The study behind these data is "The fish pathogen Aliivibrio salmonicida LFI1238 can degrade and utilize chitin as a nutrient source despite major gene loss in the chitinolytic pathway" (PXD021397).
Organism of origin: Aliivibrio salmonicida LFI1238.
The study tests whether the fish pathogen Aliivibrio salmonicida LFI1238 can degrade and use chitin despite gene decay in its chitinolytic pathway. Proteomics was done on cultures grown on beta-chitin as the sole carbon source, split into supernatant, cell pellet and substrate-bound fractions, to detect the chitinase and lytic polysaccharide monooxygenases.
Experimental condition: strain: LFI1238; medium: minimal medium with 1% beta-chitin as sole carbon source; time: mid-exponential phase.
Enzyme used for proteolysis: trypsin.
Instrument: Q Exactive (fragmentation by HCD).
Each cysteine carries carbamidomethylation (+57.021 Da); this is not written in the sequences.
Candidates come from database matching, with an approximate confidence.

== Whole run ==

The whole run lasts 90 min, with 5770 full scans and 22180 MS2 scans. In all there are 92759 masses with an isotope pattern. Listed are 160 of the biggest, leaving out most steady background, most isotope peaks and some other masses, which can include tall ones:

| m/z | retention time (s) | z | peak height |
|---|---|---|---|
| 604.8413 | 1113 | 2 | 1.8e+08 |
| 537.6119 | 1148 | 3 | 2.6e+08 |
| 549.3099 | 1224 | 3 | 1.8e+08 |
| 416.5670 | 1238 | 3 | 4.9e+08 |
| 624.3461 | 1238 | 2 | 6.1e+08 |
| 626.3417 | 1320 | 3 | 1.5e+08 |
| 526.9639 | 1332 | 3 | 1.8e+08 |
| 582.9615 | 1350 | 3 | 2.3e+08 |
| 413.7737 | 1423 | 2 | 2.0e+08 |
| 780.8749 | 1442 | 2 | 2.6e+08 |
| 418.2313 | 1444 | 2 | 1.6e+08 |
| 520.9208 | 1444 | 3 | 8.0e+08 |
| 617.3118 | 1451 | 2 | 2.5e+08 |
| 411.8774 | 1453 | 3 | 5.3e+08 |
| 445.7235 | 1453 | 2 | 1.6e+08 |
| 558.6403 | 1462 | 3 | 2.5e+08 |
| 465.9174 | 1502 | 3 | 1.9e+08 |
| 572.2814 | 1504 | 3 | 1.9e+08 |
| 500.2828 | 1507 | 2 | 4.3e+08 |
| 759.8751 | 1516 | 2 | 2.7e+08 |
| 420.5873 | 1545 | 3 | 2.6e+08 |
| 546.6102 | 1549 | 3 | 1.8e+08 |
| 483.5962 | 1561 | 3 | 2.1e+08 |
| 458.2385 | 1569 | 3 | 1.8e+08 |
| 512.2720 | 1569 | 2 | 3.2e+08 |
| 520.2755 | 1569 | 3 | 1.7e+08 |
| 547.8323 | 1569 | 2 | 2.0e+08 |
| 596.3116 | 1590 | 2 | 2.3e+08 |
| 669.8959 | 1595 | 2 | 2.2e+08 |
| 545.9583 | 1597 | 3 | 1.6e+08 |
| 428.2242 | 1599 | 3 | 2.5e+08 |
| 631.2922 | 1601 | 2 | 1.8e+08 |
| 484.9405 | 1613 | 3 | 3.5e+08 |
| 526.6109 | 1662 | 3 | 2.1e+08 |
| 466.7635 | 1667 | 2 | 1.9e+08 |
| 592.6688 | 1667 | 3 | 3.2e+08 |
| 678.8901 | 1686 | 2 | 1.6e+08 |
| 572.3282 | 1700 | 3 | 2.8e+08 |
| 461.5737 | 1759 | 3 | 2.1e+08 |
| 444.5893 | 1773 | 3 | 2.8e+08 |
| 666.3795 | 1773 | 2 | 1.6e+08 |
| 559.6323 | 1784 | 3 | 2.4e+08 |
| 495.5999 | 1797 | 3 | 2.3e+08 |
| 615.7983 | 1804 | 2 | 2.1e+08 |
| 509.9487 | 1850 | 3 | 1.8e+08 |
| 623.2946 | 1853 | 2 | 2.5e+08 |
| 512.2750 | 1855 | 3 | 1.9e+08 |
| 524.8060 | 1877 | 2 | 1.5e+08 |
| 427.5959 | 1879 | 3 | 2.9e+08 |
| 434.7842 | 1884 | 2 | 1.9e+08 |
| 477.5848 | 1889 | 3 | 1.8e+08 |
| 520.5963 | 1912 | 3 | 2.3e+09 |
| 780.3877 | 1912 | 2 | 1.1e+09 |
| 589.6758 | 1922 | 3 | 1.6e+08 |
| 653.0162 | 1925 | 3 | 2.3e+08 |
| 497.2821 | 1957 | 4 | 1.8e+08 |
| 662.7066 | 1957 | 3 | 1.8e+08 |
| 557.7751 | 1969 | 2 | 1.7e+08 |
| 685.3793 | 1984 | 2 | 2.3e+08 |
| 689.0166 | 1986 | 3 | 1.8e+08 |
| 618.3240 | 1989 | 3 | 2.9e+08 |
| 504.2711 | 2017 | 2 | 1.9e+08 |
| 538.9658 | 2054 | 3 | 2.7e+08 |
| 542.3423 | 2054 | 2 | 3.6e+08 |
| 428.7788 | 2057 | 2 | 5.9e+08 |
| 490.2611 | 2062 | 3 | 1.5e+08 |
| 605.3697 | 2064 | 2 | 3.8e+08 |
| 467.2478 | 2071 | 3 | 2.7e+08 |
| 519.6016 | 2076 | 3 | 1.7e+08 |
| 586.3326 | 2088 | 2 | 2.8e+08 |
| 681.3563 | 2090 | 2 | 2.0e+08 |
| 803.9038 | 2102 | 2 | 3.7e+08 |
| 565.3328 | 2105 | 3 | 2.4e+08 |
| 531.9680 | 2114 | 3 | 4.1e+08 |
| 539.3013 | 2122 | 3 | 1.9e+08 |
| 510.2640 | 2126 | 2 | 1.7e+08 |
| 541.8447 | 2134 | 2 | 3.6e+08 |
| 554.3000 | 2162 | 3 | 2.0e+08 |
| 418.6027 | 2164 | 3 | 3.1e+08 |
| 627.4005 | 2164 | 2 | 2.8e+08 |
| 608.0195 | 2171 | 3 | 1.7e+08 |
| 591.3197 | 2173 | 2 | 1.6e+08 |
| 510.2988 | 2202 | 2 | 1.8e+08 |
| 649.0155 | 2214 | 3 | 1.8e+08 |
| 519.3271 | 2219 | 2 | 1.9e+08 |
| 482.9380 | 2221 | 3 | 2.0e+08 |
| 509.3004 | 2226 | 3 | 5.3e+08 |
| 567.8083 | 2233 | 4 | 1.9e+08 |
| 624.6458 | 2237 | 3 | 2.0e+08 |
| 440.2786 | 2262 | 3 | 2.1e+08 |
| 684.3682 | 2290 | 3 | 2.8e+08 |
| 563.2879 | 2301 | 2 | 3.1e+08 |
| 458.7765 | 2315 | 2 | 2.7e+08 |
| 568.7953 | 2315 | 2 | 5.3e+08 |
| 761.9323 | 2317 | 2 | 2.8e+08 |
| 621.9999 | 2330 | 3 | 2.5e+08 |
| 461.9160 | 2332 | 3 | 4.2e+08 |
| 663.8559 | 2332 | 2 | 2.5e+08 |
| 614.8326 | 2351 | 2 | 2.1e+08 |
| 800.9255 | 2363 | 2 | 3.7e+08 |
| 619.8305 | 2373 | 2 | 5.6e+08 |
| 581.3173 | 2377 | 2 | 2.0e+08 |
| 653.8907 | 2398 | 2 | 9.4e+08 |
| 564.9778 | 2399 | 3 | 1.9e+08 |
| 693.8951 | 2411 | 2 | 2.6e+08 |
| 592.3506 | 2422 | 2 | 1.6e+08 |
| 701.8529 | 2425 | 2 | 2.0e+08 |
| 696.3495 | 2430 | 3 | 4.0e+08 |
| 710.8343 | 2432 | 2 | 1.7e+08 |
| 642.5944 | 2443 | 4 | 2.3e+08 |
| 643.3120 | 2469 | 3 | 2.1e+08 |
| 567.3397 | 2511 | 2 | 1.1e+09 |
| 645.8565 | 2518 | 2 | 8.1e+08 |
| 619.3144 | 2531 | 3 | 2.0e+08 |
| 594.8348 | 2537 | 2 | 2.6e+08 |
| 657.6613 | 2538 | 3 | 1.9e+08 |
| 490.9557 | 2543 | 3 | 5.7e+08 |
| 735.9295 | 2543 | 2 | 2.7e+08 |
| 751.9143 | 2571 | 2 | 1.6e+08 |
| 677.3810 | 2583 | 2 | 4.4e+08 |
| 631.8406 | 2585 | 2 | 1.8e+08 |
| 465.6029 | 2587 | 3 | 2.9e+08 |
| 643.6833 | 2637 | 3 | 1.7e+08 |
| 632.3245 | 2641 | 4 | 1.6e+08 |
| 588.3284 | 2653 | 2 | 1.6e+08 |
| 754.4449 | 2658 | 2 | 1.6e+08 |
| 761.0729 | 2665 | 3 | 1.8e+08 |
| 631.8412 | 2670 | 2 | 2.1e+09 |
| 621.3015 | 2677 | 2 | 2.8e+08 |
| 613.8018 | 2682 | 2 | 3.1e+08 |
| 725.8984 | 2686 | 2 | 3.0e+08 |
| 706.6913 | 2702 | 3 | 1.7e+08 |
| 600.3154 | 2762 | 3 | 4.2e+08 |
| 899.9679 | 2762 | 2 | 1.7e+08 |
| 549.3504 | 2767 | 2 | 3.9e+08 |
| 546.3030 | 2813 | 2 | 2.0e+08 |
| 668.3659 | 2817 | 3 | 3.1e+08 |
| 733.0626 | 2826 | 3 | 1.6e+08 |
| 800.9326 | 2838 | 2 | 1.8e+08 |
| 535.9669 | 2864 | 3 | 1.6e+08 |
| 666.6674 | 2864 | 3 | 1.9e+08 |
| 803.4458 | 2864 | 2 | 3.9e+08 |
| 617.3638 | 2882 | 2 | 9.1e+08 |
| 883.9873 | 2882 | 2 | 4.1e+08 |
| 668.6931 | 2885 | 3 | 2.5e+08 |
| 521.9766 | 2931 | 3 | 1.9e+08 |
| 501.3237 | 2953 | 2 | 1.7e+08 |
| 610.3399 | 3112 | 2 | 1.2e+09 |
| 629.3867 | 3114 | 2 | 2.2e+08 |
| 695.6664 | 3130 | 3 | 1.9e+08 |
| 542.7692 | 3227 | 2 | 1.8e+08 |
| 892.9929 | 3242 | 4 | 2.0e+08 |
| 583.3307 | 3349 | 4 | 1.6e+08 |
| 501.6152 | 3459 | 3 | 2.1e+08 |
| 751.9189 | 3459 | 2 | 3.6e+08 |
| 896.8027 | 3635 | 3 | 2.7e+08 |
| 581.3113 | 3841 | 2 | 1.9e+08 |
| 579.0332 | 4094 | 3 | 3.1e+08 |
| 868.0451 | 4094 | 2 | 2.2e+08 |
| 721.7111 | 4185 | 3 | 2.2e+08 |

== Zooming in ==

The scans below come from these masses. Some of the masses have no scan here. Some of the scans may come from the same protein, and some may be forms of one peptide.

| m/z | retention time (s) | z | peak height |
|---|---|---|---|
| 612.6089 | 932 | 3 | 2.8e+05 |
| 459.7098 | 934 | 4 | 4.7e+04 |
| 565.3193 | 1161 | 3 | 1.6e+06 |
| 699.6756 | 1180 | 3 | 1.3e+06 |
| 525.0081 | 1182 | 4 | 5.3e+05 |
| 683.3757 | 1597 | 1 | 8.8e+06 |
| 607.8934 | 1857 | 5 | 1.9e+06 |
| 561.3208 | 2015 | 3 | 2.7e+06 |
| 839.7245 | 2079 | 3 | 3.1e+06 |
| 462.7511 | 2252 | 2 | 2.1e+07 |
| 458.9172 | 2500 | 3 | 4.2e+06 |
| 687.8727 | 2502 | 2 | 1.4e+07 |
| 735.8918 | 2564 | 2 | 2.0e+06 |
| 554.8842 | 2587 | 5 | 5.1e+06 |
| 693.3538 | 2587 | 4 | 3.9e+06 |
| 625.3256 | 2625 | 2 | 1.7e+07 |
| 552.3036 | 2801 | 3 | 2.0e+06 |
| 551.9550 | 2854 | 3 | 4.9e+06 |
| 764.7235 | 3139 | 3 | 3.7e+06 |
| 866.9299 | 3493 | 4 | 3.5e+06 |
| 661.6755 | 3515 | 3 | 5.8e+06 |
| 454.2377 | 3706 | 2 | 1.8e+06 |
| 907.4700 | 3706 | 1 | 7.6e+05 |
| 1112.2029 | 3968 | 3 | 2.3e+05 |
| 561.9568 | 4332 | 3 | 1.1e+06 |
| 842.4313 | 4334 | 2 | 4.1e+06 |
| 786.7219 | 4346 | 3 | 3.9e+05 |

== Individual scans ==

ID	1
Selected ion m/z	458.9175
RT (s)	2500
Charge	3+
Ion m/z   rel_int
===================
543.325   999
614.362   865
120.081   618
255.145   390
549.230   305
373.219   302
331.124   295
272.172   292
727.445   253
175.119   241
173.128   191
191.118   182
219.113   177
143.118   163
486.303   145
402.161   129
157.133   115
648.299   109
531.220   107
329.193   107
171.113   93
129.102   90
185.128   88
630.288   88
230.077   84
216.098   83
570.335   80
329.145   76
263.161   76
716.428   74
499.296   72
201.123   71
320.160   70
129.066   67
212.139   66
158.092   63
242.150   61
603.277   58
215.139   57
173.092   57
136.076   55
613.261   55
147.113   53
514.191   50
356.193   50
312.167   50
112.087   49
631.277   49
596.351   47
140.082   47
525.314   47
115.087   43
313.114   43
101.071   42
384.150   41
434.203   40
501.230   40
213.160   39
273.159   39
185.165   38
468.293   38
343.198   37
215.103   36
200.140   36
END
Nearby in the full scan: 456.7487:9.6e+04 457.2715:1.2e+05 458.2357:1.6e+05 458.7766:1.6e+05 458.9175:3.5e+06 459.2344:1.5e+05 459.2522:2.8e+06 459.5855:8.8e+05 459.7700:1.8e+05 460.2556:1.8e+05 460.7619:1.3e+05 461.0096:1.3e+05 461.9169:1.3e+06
Peak assignments: 175.119 (y1); 272.172 (y2); 373.219 (y3); 486.303 (y4); 543.325 (y5); 614.362 (y6); 727.445 (y7); 219.113 (b2); 320.160 (b3); 434.203 (b4); 549.230 (b5); 648.299 (b6); 158.092 (y1-17); 255.145 (y2-17); 356.193 (y3-17); 468.293 (y4-18); 525.314 (y5-18); 263.161 (y5-18(2+)); 596.351 (y6-18); 531.220 (b5-18); 630.288 (b6-18); 631.277 (b6-17); 191.118 (a2); 101.071 (internal AG-28); 129.066 (internal AG); 143.118 (internal GL-28); 157.133 (internal LA-28); 171.113 (internal GL); 173.092 (internal AT); 185.128 (internal LA); 185.165 (internal VL-28); 213.160 (internal VL); 215.103 (internal DV); 215.139 (internal LT); 216.098 (internal TN); 230.077 (internal ND); 242.150 (internal LAG); 313.114 (internal TND-18); 329.145 (internal NDV); 331.124 (internal TND); 343.198 (internal AGLT); 402.161 (internal ATND); 112.087 (immonium R-17); 120.081 (immonium F)
Leading candidate: FATNDVLAGLTPR (confidence 99%)

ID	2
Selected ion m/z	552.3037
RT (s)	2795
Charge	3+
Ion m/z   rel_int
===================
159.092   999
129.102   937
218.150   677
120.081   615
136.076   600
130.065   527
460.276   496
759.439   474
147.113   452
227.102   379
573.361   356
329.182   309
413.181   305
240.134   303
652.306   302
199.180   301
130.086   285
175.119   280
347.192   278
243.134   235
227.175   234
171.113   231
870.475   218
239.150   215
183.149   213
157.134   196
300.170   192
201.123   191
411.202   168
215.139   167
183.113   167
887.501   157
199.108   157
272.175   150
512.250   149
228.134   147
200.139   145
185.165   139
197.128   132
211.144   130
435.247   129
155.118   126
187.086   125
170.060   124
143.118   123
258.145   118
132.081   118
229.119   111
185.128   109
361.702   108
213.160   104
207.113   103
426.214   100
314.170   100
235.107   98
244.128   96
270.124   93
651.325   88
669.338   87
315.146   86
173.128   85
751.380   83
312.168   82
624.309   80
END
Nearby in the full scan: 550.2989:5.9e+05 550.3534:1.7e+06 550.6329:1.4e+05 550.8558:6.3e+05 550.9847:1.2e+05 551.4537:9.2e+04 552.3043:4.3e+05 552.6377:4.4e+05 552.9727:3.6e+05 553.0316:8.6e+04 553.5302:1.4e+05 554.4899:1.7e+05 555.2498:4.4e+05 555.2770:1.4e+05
Peak assignments: 147.113 (y1); 218.150 (y2); 347.192 (y3); 460.276 (y4); 573.361 (y5); 759.439 (y6); 887.501 (y7); 669.338 (b5); 129.102 (y1-18); 130.086 (y1-17); 200.139 (y2-18); 201.123 (y2-17); 329.182 (y3-18); 870.475 (y7-17); 435.247 (y7-18(2+)); 239.150 (b2-18); 240.134 (b2-17); 120.081 (b2-18(2+)); 651.325 (b5-18); 652.306 (b5-17); 751.380 (b6-17); 199.108 (internal PE-28); 199.180 (internal LL-28); 215.139 (internal LE-28); 227.102 (internal PE); 227.175 (internal LL); 228.134 (internal VQ); 243.134 (internal LE); 272.175 (internal WL-28); 300.170 (internal WL); 314.170 (internal LEA); 315.146 (internal QW); 413.181 (internal PEW); 512.250 (internal PEWV); 159.092 (immonium W)
Leading candidate: QKPEWVQWLLEAK (confidence 99%)

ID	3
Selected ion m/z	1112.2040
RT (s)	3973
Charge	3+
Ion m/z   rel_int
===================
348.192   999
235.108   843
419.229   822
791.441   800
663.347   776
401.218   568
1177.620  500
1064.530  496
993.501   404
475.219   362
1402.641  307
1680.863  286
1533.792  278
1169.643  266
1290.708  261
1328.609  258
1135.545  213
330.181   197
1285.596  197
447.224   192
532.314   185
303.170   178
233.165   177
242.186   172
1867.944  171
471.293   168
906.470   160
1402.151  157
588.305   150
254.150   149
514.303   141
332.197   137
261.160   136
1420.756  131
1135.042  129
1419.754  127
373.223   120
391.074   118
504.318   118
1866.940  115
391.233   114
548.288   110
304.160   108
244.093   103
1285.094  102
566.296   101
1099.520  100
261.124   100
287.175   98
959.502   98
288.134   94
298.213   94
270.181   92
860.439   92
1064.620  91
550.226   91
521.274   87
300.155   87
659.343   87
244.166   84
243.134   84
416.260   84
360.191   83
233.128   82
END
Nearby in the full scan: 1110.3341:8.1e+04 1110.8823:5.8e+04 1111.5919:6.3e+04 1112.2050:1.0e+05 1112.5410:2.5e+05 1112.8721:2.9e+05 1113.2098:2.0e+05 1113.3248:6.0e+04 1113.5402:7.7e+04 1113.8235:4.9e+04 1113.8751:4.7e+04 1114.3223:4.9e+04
Peak assignments: 304.160 (y2); 566.296 (y4); 663.347 (y5); 791.441 (y6); 906.470 (y7); 993.501 (y8); 1064.530 (y9); 1177.620 (y10); 1290.708 (y11); 1419.754 (y12); 1533.792 (y13); 1680.863 (y14); 1866.940 (y15); 1099.520 (y18(2+)); 1135.042 (y19(2+)); 1285.094 (y22(2+)); 1328.609 (y23(2+)); 1402.151 (y24(2+)); 235.108 (b2); 348.192 (b3); 419.229 (b4); 532.314 (b5); 548.288 (y4-18); 330.181 (b3-18); 401.218 (b4-18); 514.303 (b5-18); 391.233 (a4); 504.318 (a5); 233.128 (internal PY-28); 233.165 (internal FI-28); 243.134 (internal EI); 244.093 (internal NE); 261.124 (internal PY); 261.160 (internal FI); 298.213 (internal IAL); 332.197 (internal FIA); 360.191 (internal PYV); 1135.545 (y19(2+) 13C); 1285.596 (y22(2+) 13C); 1402.641 (y24(2+) 13C); 1420.756 (y12 13C); 1867.944 (y15 13C)
Leading candidate: SFIALFSGNEASDEWFNEILASDKPYVER (confidence 99%)

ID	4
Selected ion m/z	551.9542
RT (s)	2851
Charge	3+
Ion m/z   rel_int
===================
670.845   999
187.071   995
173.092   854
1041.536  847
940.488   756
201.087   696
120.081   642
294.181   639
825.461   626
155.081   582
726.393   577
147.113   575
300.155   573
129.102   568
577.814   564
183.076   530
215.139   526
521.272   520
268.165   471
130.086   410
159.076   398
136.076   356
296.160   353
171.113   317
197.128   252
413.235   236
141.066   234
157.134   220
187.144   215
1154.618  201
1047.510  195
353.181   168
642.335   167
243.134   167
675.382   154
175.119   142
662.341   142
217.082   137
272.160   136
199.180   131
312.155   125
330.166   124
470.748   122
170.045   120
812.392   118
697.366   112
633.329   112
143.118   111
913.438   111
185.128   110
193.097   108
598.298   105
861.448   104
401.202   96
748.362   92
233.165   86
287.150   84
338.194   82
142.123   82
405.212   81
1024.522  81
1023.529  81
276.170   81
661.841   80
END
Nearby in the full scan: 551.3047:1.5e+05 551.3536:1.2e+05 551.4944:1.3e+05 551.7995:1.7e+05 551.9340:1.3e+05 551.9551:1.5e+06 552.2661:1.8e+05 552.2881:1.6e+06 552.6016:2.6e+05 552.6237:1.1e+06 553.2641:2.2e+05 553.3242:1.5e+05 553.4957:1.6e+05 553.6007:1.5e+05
Peak assignments: 147.113 (y1); 294.181 (y2); 726.393 (y5); 825.461 (y6); 413.235 (y6(2+)); 940.488 (y7); 470.748 (y7(2+)); 1041.536 (y8); 521.272 (y8(2+)); 1154.618 (y9); 577.814 (y9(2+)); 642.335 (y10(2+)); 670.845 (y11(2+)); 201.087 (b2); 129.102 (y1-18); 130.086 (y1-17); 276.170 (y2-18); 405.212 (y3-18); 1023.529 (y8-18); 633.329 (y10-18(2+)); 661.841 (y11-18(2+)); 183.076 (b2-18); 296.160 (b3-18); 353.181 (b4-18); 173.092 (a2); 143.118 (internal IG-28); 157.134 (internal AI-28); 159.076 (internal GE-28); 171.113 (internal IG); 185.128 (internal AI); 187.071 (internal GE); 187.144 (internal LT-28); 197.128 (internal LT-18); 215.139 (internal LT); 217.082 (internal TD); 243.134 (internal EL); 300.155 (internal IGE); 312.155 (internal LTD-18); 330.166 (internal LTD); 401.202 (internal GELT); 120.081 (immonium F)
Leading candidate: EAIGELTDVFREFK (confidence 99%)

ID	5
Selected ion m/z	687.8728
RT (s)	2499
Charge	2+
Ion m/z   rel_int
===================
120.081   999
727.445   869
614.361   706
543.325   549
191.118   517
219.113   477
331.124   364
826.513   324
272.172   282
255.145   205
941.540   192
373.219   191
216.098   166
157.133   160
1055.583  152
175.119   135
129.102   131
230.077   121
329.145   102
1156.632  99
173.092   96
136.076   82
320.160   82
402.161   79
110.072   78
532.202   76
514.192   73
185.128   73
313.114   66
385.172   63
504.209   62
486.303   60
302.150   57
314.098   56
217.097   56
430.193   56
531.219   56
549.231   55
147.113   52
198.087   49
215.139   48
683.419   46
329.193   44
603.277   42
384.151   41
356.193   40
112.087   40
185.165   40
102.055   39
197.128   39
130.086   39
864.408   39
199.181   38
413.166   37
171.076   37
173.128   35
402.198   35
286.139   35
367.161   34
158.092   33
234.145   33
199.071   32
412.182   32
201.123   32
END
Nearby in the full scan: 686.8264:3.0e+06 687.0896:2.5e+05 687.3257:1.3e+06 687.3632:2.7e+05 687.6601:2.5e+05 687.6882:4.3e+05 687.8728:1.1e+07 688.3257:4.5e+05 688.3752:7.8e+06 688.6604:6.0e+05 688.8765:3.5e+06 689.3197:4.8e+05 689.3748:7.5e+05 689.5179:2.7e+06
Same neutral mass as scan 1, in a different charge state and at about the same time. Shared peaks include scan 1's b5, y1, y2, y3, y4, y5, y6 and y7.
Peak assignments: 175.119 (y1); 272.172 (y2); 373.219 (y3); 486.303 (y4); 543.325 (y5); 614.361 (y6); 727.445 (y7); 826.513 (y8); 941.540 (y9); 1055.583 (y10); 1156.632 (y11); 219.113 (b2); 320.160 (b3); 549.231 (b5); 158.092 (y1-17); 255.145 (y2-17); 356.193 (y3-17); 302.150 (b3-18); 531.219 (b5-18); 532.202 (b5-17); 191.118 (a2); 157.133 (internal LA-28); 173.092 (internal AT); 185.128 (internal LA); 197.128 (internal LT-18); 198.087 (internal TN-18); 215.139 (internal LT); 216.098 (internal TN); 230.077 (internal ND); 313.114 (internal TND-18); 329.145 (internal NDV); 331.124 (internal TND); 402.161 (internal ATND); 430.193 (internal TNDV); 112.087 (immonium R-17); 120.081 (immonium F)
Leading candidate: FATNDVLAGLTPR (confidence 99%)

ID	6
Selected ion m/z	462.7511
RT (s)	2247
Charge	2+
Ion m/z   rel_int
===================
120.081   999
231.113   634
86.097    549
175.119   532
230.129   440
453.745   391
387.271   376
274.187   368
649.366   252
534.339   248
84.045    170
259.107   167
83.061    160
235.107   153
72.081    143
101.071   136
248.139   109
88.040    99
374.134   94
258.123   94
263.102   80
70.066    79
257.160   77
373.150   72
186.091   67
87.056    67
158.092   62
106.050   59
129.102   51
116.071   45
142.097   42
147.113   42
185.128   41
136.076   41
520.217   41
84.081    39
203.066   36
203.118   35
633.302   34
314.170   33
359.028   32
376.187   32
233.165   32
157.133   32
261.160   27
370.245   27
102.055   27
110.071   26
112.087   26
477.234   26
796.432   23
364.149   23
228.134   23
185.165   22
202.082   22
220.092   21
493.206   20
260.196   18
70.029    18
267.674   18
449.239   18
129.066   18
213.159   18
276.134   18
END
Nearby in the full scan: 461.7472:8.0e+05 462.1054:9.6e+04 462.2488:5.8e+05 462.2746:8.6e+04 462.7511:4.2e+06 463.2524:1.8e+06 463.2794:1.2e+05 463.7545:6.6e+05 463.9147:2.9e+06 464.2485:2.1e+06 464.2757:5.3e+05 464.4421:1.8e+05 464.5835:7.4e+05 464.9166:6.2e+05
Peak assignments: 175.119 (y1); 274.187 (y2); 387.271 (y3); 534.339 (y4); 267.674 (y4(2+)); 649.366 (y5); 796.432 (y6); 276.134 (b2); 158.092 (y1-17); 257.160 (y2-17); 370.245 (y3-17); 258.123 (b2-18); 259.107 (b2-17); 373.150 (b3-18); 374.134 (b3-17); 520.217 (b4-18); 633.302 (b5-18); 101.071 (a1); 248.139 (a2); 453.745 (precursor-18(2+)); 185.165 (internal LV-28); 213.159 (internal LV); 233.165 (internal FL-28); 235.107 (internal FD-28); 261.160 (internal FL); 263.102 (internal FD); 376.187 (internal DFL); 72.081 (immonium V); 84.045 (immonium Q-17); 86.097 (immonium L/I); 88.040 (immonium D); 112.087 (immonium R-17); 120.081 (immonium F)
Leading candidate: QFDFLVR (confidence 99%)

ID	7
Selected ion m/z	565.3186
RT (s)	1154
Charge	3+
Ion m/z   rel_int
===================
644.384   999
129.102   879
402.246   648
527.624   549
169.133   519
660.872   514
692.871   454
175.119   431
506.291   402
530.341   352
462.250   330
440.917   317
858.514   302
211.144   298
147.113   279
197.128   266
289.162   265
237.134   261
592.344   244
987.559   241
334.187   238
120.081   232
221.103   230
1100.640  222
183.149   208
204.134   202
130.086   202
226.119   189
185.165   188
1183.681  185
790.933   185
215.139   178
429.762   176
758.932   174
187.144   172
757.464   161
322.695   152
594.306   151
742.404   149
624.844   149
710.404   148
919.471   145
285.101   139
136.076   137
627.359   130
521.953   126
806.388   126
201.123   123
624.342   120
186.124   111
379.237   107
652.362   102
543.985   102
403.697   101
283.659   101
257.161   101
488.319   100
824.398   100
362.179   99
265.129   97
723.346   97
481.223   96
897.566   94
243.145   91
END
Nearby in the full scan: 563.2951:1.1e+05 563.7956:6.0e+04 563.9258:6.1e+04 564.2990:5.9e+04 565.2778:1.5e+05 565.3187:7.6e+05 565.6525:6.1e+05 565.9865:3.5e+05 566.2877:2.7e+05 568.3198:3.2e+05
Peak assignments: 175.119 (y1); 289.162 (y2); 402.246 (y3); 530.341 (y4); 644.384 (y5); 322.695 (y5(2+)); 757.464 (y6); 379.237 (y6(2+)); 858.514 (y7); 429.762 (y7(2+)); 987.559 (y8); 1100.640 (y9); 624.342 (y10(2+)); 692.871 (y11(2+)); 462.250 (y11(3+)); 742.404 (y12(2+)); 790.933 (y13(2+)); 527.624 (y13(3+)); 211.144 (b2); 594.306 (b5); 257.161 (y4-17(2+)); 627.359 (y5-17); 1183.681 (y10-64); 592.344 (y10-64(2+)); 660.872 (y11-64(2+)); 710.404 (y12-64(2+)); 758.932 (y13-64(2+)); 919.471 (b8-18); 183.149 (a2); 543.985 (precursor-64(3+)); 169.133 (internal PV-28); 187.144 (internal TI-28); 197.128 (internal PV); 215.139 (internal TI); 237.134 (internal VH); 243.145 (internal NK); 285.101 (internal HM[Oxidation]); 334.187 (internal PVH); 481.223 (internal PVHM[Oxidation]); 723.346 (internal PVHM[Oxidation]IE); 624.844 (y10(2+) 13C)
Leading candidate: IPVHM[Oxidation]IETINKLNR (confidence 99%)

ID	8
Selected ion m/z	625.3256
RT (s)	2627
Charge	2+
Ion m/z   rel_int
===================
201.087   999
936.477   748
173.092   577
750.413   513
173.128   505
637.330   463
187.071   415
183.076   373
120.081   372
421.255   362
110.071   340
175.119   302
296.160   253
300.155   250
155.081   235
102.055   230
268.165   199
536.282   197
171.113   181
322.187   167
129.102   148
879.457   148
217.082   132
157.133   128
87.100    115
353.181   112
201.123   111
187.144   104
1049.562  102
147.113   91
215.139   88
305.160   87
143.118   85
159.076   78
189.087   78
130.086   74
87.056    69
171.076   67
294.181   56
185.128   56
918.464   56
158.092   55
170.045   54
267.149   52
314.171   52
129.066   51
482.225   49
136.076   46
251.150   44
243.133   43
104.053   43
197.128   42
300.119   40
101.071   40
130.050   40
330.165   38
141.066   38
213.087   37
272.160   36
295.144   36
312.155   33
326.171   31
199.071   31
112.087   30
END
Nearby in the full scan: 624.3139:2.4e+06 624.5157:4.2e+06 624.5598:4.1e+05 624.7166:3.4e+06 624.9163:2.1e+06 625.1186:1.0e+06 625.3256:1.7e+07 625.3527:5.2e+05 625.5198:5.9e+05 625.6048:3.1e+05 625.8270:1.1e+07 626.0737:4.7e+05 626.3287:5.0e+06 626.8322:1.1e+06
Compared with scan 4, the neutral mass is about 404.20 Da lighter. Shared peaks include scan 4's b2. Shifted by that mass: that scan's y5 to 322.187 (y2 here), y6 to 421.255 (y3 here), y7 to 536.282 (y4 here), y8 to 637.330 (y5 here), y9 to 750.413 (y6 here).
Peak assignments: 175.119 (y1); 322.187 (y2); 421.255 (y3); 536.282 (y4); 637.330 (y5); 750.413 (y6); 879.457 (y7); 936.477 (y8); 1049.562 (y9); 201.087 (b2); 314.171 (b3); 158.092 (y1-17); 305.160 (y2-17); 918.464 (y8-18); 183.076 (b2-18); 296.160 (b3-18); 353.181 (b4-18); 482.225 (b5-18); 102.055 (a1); 173.092 (a2); 143.118 (internal IG-28); 157.133 (internal AI-28); 159.076 (internal GE-28); 171.113 (internal IG); 185.128 (internal AI); 187.071 (internal GE); 187.144 (internal LT-28); 189.087 (internal TD-28); 197.128 (internal LT-18); 199.071 (internal TD-18); 215.139 (internal LT); 217.082 (internal TD); 243.133 (internal EL); 300.155 (internal IGE); 312.155 (internal LTD-18); 330.165 (internal LTD); 112.087 (immonium R-17); 120.081 (immonium F)
Leading candidate: EAIGELTDVFR (confidence 99%)

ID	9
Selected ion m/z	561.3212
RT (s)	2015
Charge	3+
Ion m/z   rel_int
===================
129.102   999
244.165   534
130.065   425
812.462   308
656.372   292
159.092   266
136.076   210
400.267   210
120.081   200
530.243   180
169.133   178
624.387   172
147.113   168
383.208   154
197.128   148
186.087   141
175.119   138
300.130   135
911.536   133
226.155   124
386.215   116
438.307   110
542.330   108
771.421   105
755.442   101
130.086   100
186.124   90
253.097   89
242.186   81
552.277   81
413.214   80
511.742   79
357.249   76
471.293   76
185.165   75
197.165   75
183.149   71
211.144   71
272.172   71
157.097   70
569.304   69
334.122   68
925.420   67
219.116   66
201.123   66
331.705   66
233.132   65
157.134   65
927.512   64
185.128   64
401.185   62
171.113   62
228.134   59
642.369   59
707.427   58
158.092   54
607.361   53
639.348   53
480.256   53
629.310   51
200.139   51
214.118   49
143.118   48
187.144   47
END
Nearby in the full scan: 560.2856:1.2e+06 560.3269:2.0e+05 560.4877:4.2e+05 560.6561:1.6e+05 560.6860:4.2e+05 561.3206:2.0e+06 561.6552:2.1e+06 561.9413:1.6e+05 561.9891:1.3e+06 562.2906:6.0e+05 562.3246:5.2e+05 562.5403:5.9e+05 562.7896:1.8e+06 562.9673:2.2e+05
Peak assignments: 147.113 (y1); 244.165 (y2); 357.249 (y3); 471.293 (y4); 542.330 (y5); 656.372 (y6); 755.442 (y7); 812.462 (y8); 911.536 (y9); 242.186 (b2); 438.307 (b4); 624.387 (b5); 771.421 (b6); 386.215 (b6(2+)); 927.512 (b8); 129.102 (y1-18); 130.086 (y1-17); 226.155 (y2-18); 639.348 (y6-17); 211.144 (b4-17(2+)); 607.361 (b5-17); 707.427 (b6-64); 300.130 (internal NAN); 383.208 (internal PVW); 413.214 (internal NANL); 530.243 (internal PVWM[Oxidation]); 629.310 (internal PVWM[Oxidation]V); 159.092 (immonium W)
Leading candidate: KLPVWM[Oxidation]VGVNANLPK (confidence 99%)

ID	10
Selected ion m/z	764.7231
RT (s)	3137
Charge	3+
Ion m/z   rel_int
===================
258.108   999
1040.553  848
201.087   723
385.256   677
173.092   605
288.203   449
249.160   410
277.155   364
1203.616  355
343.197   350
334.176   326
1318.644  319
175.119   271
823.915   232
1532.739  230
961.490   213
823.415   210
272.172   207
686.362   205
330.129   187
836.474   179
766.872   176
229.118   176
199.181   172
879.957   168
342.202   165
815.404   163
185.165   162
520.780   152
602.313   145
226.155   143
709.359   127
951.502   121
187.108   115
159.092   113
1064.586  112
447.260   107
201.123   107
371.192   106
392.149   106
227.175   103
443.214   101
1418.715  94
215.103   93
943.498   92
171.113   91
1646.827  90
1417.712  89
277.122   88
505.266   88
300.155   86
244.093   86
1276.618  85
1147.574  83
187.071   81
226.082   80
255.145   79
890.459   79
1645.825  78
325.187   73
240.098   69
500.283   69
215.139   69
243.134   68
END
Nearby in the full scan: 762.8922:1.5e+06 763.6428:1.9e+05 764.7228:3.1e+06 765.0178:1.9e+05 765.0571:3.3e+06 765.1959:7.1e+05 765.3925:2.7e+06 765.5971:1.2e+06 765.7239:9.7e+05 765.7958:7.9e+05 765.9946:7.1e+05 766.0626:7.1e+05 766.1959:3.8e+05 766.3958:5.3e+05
Peak assignments: 175.119 (y1); 272.172 (y2); 385.256 (y3); 500.283 (y4); 686.362 (y5); 815.404 (y6); 943.498 (y7); 1040.553 (y8); 520.780 (y8(2+)); 1203.616 (y9); 602.313 (y9(2+)); 1318.644 (y10); 1417.712 (y11); 709.359 (y11(2+)); 1532.739 (y12); 766.872 (y12(2+)); 1645.825 (y13); 823.415 (y13(2+)); 879.957 (y14(2+)); 961.490 (y15(2+)); 201.087 (b2); 258.108 (b3); 371.192 (b4); 255.145 (y2-17); 240.098 (b3-18); 173.092 (a2); 343.197 (a4); 171.113 (internal GL); 187.071 (internal EG); 187.108 (internal DV-28); 199.181 (internal LI-28); 201.123 (internal ID-28); 215.103 (internal DV); 226.155 (internal PK); 227.175 (internal LI); 229.118 (internal ID); 249.160 (internal LY-28); 277.155 (internal LY); 300.155 (internal EGL); 330.129 (internal DVD); 334.176 (internal GLY); 342.202 (internal LID); 443.214 (internal IDVD); 447.260 (internal GLYL); 505.266 (internal YLID); 159.092 (immonium W); 823.915 (y13(2+) 13C); 1418.715 (y11 13C); 1646.827 (y13 13C)
Leading candidate: AEGLYLIDVDYPKEWDLPR (confidence 99%)

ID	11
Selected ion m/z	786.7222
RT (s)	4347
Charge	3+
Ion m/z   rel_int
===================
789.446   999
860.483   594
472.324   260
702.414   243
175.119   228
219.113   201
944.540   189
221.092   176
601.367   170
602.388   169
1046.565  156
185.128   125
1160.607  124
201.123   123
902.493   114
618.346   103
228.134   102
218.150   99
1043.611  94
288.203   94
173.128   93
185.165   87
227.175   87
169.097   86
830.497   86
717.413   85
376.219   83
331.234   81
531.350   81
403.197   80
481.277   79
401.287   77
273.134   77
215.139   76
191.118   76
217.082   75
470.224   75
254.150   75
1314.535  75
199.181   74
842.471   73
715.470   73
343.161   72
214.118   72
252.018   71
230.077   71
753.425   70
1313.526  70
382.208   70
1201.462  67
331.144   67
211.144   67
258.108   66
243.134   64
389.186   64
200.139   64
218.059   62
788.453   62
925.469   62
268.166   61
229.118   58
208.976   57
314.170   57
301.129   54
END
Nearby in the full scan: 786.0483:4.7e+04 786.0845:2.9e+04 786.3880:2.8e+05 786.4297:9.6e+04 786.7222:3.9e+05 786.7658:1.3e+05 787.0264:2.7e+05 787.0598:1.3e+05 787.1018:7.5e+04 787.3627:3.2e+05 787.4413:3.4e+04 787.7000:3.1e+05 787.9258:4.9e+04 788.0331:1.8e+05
Peak assignments: none made
Leading candidate: no peptide assigned
Part of the spectrum fits: FALPAVNVVNTDTINAVLEAASK, charge 3, m/z 786.43; its peaks: 219.113 (b2); 376.219 (y4); 618.346 (y6); 717.413 (y7); 788.453 (y8); 902.493 (y9)

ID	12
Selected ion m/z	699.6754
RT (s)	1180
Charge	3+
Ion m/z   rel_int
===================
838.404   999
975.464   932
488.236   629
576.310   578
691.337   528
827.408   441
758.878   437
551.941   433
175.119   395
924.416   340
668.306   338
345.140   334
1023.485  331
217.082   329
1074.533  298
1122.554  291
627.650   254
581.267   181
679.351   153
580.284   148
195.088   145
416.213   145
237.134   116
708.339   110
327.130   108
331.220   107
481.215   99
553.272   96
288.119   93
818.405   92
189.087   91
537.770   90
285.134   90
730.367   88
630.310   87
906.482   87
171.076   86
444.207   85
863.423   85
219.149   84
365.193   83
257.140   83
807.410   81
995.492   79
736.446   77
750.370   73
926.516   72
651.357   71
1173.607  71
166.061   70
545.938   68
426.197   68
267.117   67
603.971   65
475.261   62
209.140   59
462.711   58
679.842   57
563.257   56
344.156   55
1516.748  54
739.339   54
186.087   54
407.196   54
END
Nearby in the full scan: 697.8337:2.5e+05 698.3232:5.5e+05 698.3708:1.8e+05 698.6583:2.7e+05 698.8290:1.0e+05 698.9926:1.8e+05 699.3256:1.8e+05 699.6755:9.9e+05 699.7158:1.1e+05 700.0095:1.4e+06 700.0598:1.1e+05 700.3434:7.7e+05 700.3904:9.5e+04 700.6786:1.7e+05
Peak assignments: 175.119 (y1); 475.261 (y4); 576.310 (y5); 691.337 (y6); 838.404 (y7); 975.464 (y8); 488.236 (y8(2+)); 1074.533 (y9); 537.770 (y9(2+)); 1173.607 (y10); 679.842 (y12(2+)); 730.367 (y13(2+)); 1516.748 (y14); 758.878 (y14(2+)); 827.408 (y15(2+)); 603.971 (y17(3+)); 627.650 (y18(3+)); 217.082 (b2); 288.119 (b3); 345.140 (b4); 444.207 (b5); 581.267 (b6); 739.339 (b8); 924.416 (b10); 462.711 (b10(2+)); 1023.485 (b11); 1122.554 (b12); 630.310 (b13(2+)); 750.370 (y14-17(2+)); 818.405 (y15-18(2+)); 327.130 (b4-18); 426.197 (b5-18); 563.257 (b6-18); 553.272 (b12-17(2+)); 189.087 (a2); 416.213 (a5); 995.492 (a11); 186.087 (internal GQ); 195.088 (internal HG); 209.140 (internal VH-28); 237.134 (internal VH); 257.140 (internal HF-28); 285.134 (internal HF); 344.156 (internal GTGQ); 365.193 (internal AGVH)
Leading candidate: TDAGVHGTGQVVHFDTNSVR (confidence 99%)

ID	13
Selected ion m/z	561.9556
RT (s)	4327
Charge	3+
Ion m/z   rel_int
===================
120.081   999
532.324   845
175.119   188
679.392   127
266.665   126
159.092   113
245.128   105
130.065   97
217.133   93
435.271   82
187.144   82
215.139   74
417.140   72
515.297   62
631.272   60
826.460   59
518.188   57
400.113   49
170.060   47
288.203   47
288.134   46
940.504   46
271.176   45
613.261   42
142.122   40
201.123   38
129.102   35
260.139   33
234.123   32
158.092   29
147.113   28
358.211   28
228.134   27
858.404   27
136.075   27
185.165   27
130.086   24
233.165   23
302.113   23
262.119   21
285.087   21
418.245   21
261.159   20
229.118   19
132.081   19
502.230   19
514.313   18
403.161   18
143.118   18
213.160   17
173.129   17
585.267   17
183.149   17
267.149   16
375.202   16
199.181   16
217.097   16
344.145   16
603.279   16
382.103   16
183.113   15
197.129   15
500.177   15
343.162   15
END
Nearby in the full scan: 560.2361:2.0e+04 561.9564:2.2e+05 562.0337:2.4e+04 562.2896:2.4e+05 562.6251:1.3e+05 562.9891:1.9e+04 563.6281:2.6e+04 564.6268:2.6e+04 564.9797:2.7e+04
Peak assignments: 175.119 (y1); 288.203 (y2); 435.271 (y3); 532.324 (y4); 266.665 (y4(2+)); 679.392 (y5); 826.460 (y6); 940.504 (y7); 215.139 (b2); 631.272 (b5); 858.404 (b7); 158.092 (y1-17); 271.176 (y2-17); 418.245 (y3-17); 514.313 (y4-18); 515.297 (y4-17); 197.129 (b2-18); 613.261 (b5-18); 187.144 (a2); 603.279 (a5); 201.123 (internal DI-28); 217.133 (internal FP-28); 228.134 (internal IN); 229.118 (internal DI); 233.165 (internal FL-28); 234.123 (internal NF-28); 245.128 (internal FP); 260.139 (internal TW-28); 261.159 (internal FL); 262.119 (internal NF); 288.134 (internal TW); 302.113 (internal WD); 343.162 (internal DIN); 344.145 (internal DDI); 358.211 (internal PFL); 375.202 (internal INF); 403.161 (internal TWD); 417.140 (internal WDD); 518.188 (internal TWDD); 120.081 (immonium F); 159.092 (immonium W)
Leading candidate: ITWDDINFFPFLR (confidence 99%)

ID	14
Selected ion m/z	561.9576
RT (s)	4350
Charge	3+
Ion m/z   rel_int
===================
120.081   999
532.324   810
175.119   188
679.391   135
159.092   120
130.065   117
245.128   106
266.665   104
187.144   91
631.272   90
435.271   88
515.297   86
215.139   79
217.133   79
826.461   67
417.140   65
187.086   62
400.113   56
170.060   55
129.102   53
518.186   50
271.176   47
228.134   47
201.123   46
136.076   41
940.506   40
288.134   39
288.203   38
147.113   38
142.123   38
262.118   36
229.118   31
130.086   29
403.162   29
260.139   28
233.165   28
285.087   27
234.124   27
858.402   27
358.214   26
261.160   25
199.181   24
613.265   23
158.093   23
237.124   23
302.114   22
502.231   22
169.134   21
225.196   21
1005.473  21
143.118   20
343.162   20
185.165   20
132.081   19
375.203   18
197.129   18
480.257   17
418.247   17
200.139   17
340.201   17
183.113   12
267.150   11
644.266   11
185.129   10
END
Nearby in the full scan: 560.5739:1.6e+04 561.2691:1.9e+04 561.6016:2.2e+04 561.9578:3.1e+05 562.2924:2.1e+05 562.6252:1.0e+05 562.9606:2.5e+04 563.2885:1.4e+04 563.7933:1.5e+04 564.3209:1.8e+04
The same precursor as scan 13 and at about the same time. Recurring here: scan 13's y1, y2, y3, y4, y4(2+), y5, y6 and y7.
Peak assignments: 175.119 (y1); 288.203 (y2); 435.271 (y3); 532.324 (y4); 266.665 (y4(2+)); 679.391 (y5); 340.201 (y5(2+)); 826.461 (y6); 940.506 (y7); 215.139 (b2); 631.272 (b5); 858.402 (b7); 1005.473 (b8); 158.093 (y1-17); 271.176 (y2-17); 418.247 (y3-17); 515.297 (y4-17); 197.129 (b2-18); 613.265 (b5-18); 187.144 (a2); 200.139 (internal IN-28); 201.123 (internal DI-28); 217.133 (internal FP-28); 228.134 (internal IN); 229.118 (internal DI); 233.165 (internal FL-28); 234.124 (internal NF-28); 245.128 (internal FP); 260.139 (internal TW-28); 261.160 (internal FL); 262.118 (internal NF); 288.134 (internal TW); 302.114 (internal WD); 343.162 (internal DIN); 358.214 (internal PFL); 375.203 (internal INF); 403.162 (internal TWD); 417.140 (internal WDD); 518.186 (internal TWDD); 120.081 (immonium F); 159.092 (immonium W)
Leading candidate: ITWDDINFFPFLR (confidence 99%)

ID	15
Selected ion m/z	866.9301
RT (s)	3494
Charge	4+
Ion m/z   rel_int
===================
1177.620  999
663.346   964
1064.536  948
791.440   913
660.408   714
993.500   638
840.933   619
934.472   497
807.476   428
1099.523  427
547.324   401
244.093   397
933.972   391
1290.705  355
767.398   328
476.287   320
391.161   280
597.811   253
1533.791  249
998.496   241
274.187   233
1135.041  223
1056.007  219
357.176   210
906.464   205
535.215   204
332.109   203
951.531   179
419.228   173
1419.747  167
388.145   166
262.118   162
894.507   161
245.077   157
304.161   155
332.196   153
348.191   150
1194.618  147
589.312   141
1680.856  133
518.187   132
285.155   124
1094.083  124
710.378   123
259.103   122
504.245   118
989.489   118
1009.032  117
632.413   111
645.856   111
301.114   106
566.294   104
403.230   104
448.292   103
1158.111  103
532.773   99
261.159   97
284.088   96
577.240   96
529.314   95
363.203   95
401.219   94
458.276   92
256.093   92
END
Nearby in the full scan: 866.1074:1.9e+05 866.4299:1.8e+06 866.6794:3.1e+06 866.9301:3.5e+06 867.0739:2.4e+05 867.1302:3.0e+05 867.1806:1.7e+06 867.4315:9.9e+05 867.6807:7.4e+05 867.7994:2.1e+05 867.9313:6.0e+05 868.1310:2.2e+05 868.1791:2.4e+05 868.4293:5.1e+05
Peak assignments: 304.161 (y2); 403.230 (y3); 566.294 (y4); 663.346 (y5); 791.440 (y6); 906.464 (y7); 993.500 (y8); 1064.536 (y9); 532.773 (y9(2+)); 1177.620 (y10); 589.312 (y10(2+)); 1290.705 (y11); 645.856 (y11(2+)); 1419.747 (y12); 710.378 (y12(2+)); 1533.791 (y13); 767.398 (y13(2+)); 1680.856 (y14); 840.933 (y14(2+)); 933.972 (y15(2+)); 998.496 (y16(2+)); 1056.007 (y17(2+)); 1099.523 (y18(2+)); 1135.041 (y19(2+)); 363.203 (b3); 476.287 (b4); 547.324 (b5); 660.408 (b6); 807.476 (b7); 894.507 (b8); 951.531 (b9); 1194.618 (b11); 597.811 (b11(2+)); 989.489 (y16-18(2+)); 458.276 (b4-18); 529.314 (b5-18); 448.292 (a4); 632.413 (a6); 244.093 (internal NE); 245.077 (internal DE); 259.103 (internal SGN); 261.159 (internal FI); 262.118 (internal FN); 301.114 (internal GNE); 332.109 (internal SDE); 332.196 (internal FIA); 348.191 (internal SFI); 357.176 (internal NEI); 388.145 (internal SGNE); 391.161 (internal FNE); 419.228 (internal SFIA); 504.245 (internal FNEI); 518.187 (internal SDEW); 577.240 (internal EWFN); 934.472 (y15(2+) 13C)
Leading candidate: KSFIALFSGNEASDEWFNEILASDKPYVER isolated at M+2 (confidence 99%)

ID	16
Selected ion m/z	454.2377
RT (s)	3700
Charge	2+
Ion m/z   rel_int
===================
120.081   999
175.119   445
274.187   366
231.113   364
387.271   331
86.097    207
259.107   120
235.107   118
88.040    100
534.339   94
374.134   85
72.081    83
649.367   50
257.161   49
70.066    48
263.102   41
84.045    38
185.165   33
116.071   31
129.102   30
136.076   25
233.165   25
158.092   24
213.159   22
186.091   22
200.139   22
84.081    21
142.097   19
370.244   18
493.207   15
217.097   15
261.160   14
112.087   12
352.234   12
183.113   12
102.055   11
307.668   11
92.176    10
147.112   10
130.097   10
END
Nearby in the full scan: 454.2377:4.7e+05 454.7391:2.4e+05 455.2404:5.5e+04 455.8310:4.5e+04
Relative to scan 6, the neutral mass is about 17.03 Da lighter. Recurring here: scan 6's y1, y2, y3, y4 and y5. Shifted by that mass: scan 6's b2 to 259.107.
Peak assignments: 175.119 (y1); 274.187 (y2); 387.271 (y3); 534.339 (y4); 649.367 (y5); 259.107 (b2); 374.134 (b3); 158.092 (y1-17); 257.161 (y2-17); 370.244 (y3-17); 84.045 (a1); 231.113 (a2); 185.165 (internal LV-28); 213.159 (internal LV); 233.165 (internal FL-28); 235.107 (internal FD-28); 261.160 (internal FL); 263.102 (internal FD); 72.081 (immonium V); 86.097 (immonium L/I); 88.040 (immonium D); 112.087 (immonium R-17); 120.081 (immonium F)
Leading candidate: [Gln->pyro-Glu]-QFDFLVR (confidence 99%)

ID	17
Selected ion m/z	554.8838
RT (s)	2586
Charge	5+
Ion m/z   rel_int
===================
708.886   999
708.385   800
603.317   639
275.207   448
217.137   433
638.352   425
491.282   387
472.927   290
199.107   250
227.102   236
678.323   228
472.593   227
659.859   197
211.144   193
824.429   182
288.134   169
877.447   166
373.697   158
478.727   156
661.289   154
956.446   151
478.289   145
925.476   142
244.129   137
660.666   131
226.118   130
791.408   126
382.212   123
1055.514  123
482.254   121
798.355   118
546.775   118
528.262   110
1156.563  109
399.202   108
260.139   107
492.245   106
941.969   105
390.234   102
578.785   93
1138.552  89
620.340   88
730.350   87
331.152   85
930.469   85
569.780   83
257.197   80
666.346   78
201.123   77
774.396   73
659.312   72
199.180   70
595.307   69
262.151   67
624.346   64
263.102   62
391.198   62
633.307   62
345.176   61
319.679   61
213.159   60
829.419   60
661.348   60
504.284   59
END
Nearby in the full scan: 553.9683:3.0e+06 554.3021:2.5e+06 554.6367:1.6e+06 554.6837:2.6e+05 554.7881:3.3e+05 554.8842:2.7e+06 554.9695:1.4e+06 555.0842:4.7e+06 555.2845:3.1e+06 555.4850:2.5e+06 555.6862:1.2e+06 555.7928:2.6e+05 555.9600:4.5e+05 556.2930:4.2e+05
Peak assignments: 275.207 (y2); 390.234 (y3); 491.282 (y4); 638.352 (y5); 319.679 (y5(2+)); 824.429 (y6); 925.476 (y7); 661.348 (y11(2+)); 877.447 (y14(2+)); 941.969 (y15(2+)); 660.666 (y16(3+)); 288.134 (b2); 678.323 (b5); 791.408 (b6); 257.197 (y2-18); 620.340 (y5-18); 399.202 (b3-17); 331.152 (b5-17(2+)); 260.139 (a2); 345.176 (internal TDK); 391.198 (internal KFD); 492.245 (internal TKFD); 504.284 (internal KFDL); 659.312 (internal PEFER)
Leading candidate: WTKFDLPEFERPEAVTWFTDKK (confidence 99%)

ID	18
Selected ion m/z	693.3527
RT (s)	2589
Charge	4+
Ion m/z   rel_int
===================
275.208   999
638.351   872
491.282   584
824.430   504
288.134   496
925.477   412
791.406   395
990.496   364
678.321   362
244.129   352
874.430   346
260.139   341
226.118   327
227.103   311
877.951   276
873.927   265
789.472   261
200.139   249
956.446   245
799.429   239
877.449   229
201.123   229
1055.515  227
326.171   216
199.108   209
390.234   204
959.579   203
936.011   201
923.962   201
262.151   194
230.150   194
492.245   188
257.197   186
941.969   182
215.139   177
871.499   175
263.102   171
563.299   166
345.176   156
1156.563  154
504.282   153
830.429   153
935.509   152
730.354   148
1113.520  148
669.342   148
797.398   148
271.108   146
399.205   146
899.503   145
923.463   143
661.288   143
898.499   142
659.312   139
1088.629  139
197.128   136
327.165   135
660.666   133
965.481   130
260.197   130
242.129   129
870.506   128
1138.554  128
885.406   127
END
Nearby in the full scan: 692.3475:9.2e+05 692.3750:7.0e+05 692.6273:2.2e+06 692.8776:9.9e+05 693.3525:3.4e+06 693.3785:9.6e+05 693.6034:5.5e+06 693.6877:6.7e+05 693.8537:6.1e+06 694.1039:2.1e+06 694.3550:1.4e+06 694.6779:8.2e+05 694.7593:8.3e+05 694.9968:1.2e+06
Same neutral mass as scan 17, at another charge and at about the same time. The peaks in common include that scan's y3, y4, y5, y6, y7, y14(2+), y15(2+) and y16(3+).
Peak assignments: 275.208 (y2); 390.234 (y3); 491.282 (y4); 638.351 (y5); 824.430 (y6); 925.477 (y7); 877.449 (y14(2+)); 941.969 (y15(2+)); 990.496 (y16(2+)); 660.666 (y16(3+)); 288.134 (b2); 563.299 (b4); 678.321 (b5); 791.406 (b6); 873.927 (b14(2+)); 923.463 (b15(2+)); 257.197 (y2-18); 399.205 (b3-17); 260.139 (a2); 199.108 (internal PE-28); 201.123 (internal VT); 227.103 (internal PE); 230.150 (internal TK); 244.129 (internal DK); 263.102 (internal FD); 326.171 (internal DLP); 327.165 (internal TDK-18); 345.176 (internal TDK); 492.245 (internal TKFD); 504.282 (internal KFDL); 659.312 (internal PEFER); 874.430 (b14(2+) 13C); 877.951 (y14(2+) 13C); 923.962 (b15(2+) 13C)
Leading candidate: WTKFDLPEFERPEAVTWFTDKK (confidence 99%)

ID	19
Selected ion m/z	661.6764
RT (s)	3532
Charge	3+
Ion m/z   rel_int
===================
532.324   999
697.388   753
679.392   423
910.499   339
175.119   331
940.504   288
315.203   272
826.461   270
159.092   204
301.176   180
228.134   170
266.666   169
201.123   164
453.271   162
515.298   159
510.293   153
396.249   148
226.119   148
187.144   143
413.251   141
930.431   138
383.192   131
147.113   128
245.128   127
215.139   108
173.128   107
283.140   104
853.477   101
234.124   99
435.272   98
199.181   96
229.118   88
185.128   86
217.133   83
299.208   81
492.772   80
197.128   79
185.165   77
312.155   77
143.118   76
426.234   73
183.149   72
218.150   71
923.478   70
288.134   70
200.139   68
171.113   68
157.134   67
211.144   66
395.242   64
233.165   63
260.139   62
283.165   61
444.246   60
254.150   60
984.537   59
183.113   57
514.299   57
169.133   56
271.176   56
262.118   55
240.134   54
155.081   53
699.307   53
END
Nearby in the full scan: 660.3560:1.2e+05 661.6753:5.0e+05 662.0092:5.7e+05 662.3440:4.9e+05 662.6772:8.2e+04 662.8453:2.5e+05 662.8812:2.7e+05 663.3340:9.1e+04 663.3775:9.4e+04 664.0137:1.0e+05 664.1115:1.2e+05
Against scan 14, this peptide measures about 299.16 Da heavier. Shared peaks include that scan's y1, y3, y4, y4(2+), y5, y6 and y7. Shifted by that mass: that scan's b2 to 514.299 (b5 here), b5 to 930.431 (b8 here).
Peak assignments: 175.119 (y1); 435.272 (y3); 532.324 (y4); 266.666 (y4(2+)); 679.392 (y5); 826.461 (y6); 940.504 (y7); 413.251 (b4); 514.299 (b5); 930.431 (b8); 271.176 (y2-17); 515.298 (y4-17); 923.478 (y7-17); 283.140 (b3-17); 395.242 (b4-18); 159.092 (immonium W)
Leading candidate: GNKITWDDINFFPFLR (confidence 99%)

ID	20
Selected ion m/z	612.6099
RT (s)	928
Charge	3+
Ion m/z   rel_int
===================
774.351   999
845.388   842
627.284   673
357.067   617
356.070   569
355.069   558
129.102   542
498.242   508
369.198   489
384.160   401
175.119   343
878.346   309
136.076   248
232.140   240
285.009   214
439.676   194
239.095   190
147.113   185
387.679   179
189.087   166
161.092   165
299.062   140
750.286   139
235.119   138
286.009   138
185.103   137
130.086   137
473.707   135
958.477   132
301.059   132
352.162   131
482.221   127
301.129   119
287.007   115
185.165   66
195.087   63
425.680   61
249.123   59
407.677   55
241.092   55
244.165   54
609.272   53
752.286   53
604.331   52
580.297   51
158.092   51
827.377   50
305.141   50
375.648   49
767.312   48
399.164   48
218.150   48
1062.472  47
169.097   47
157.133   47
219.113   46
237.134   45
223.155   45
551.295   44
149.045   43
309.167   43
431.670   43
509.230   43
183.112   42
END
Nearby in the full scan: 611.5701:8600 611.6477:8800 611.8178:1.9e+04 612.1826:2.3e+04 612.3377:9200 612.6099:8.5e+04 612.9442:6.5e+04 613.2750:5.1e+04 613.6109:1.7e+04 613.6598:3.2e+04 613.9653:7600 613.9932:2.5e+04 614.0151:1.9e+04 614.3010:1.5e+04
Peak assignments: 175.119 (y1); 232.140 (y2); 369.198 (y3); 185.103 (y3(2+)); 498.242 (y4); 627.284 (y5); 774.351 (y6); 387.679 (y6(2+)); 845.388 (y7); 958.477 (y8); 189.087 (b2); 750.286 (b6); 375.648 (b6(2+)); 878.346 (b7); 439.676 (b7(2+)); 1062.472 (b9); 158.092 (y1-17); 609.272 (y5-18); 305.141 (y5-18(2+)); 827.377 (y7-18); 161.092 (a2); 195.087 (internal HG); 219.113 (internal AF); 301.129 (internal YH); 136.076 (immonium Y)
Leading candidate: TSYHNM[Oxidation]QLAFEEHGR (confidence 99%)

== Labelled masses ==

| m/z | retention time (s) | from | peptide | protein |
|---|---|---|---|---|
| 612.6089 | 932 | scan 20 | TSYHNM[Oxidation]QLAFEEHGR | rpoD |
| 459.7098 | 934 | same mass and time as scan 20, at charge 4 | TSYHNM[Oxidation]QLAFEEHGR | rpoD |
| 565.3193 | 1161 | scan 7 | IPVHM[Oxidation]IETINKLNR | rpoD |
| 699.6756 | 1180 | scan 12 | TDAGVHGTGQVVHFDTNSVR | truA |
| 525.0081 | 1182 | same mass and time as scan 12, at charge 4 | TDAGVHGTGQVVHFDTNSVR | truA |
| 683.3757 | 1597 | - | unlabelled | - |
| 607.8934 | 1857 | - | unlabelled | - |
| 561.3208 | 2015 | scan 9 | KLPVWM[Oxidation]VGVNANLPK | truA |
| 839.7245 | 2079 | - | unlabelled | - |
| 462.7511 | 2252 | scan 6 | QFDFLVR | rpoD |
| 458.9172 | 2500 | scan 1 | FATNDVLAGLTPR | rpoD |
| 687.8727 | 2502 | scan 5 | FATNDVLAGLTPR | rpoD |
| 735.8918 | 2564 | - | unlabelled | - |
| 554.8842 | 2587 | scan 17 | WTKFDLPEFERPEAVTWFTDKK | grxB |
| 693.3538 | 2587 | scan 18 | WTKFDLPEFERPEAVTWFTDKK | grxB |
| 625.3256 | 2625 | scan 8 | EAIGELTDVFR | rpoD |
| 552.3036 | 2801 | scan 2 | QKPEWVQWLLEAK | truA |
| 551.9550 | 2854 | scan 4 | EAIGELTDVFREFK | rpoD |
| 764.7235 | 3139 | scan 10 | AEGLYLIDVDYPKEWDLPR | truA |
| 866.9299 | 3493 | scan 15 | KSFIALFSGNEASDEWFNEILASDKPYVER isolated at M+2 | rpoD |
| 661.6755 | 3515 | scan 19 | GNKITWDDINFFPFLR | grxB |
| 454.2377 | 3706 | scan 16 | [Gln->pyro-Glu]-QFDFLVR | rpoD |
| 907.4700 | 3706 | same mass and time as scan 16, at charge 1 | [Gln->pyro-Glu]-QFDFLVR | rpoD |
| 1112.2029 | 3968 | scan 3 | SFIALFSGNEASDEWFNEILASDKPYVER | rpoD |
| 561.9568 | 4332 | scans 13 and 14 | ITWDDINFFPFLR | grxB |
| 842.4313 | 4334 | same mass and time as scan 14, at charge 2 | ITWDDINFFPFLR | grxB |
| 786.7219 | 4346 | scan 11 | unlabelled | - |

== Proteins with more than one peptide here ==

- Scans 1, 3, 4, 5, 6, 7, 8, 15, 16 and 20: 8 peptides of RNA polymerase sigma factor RpoD (rpoD, B6EM18). These scans cover residues 223-237, 244-257, 262-268, 297-326, 449-462 and 539-551 of its 610 residues.
- Scans 2, 9, 10 and 12: 4 peptides of tRNA pseudouridine synthase A (truA, B6EIW6). These scans cover residues 50-84, 210-222 and 233-251 of its 262 residues.
- Scans 13, 14, 17, 18 and 19: 3 peptides of Glutaredoxin 2 (grxB, B6EH64). These scans cover residues 106-127 and 166-181 of its 216 residues.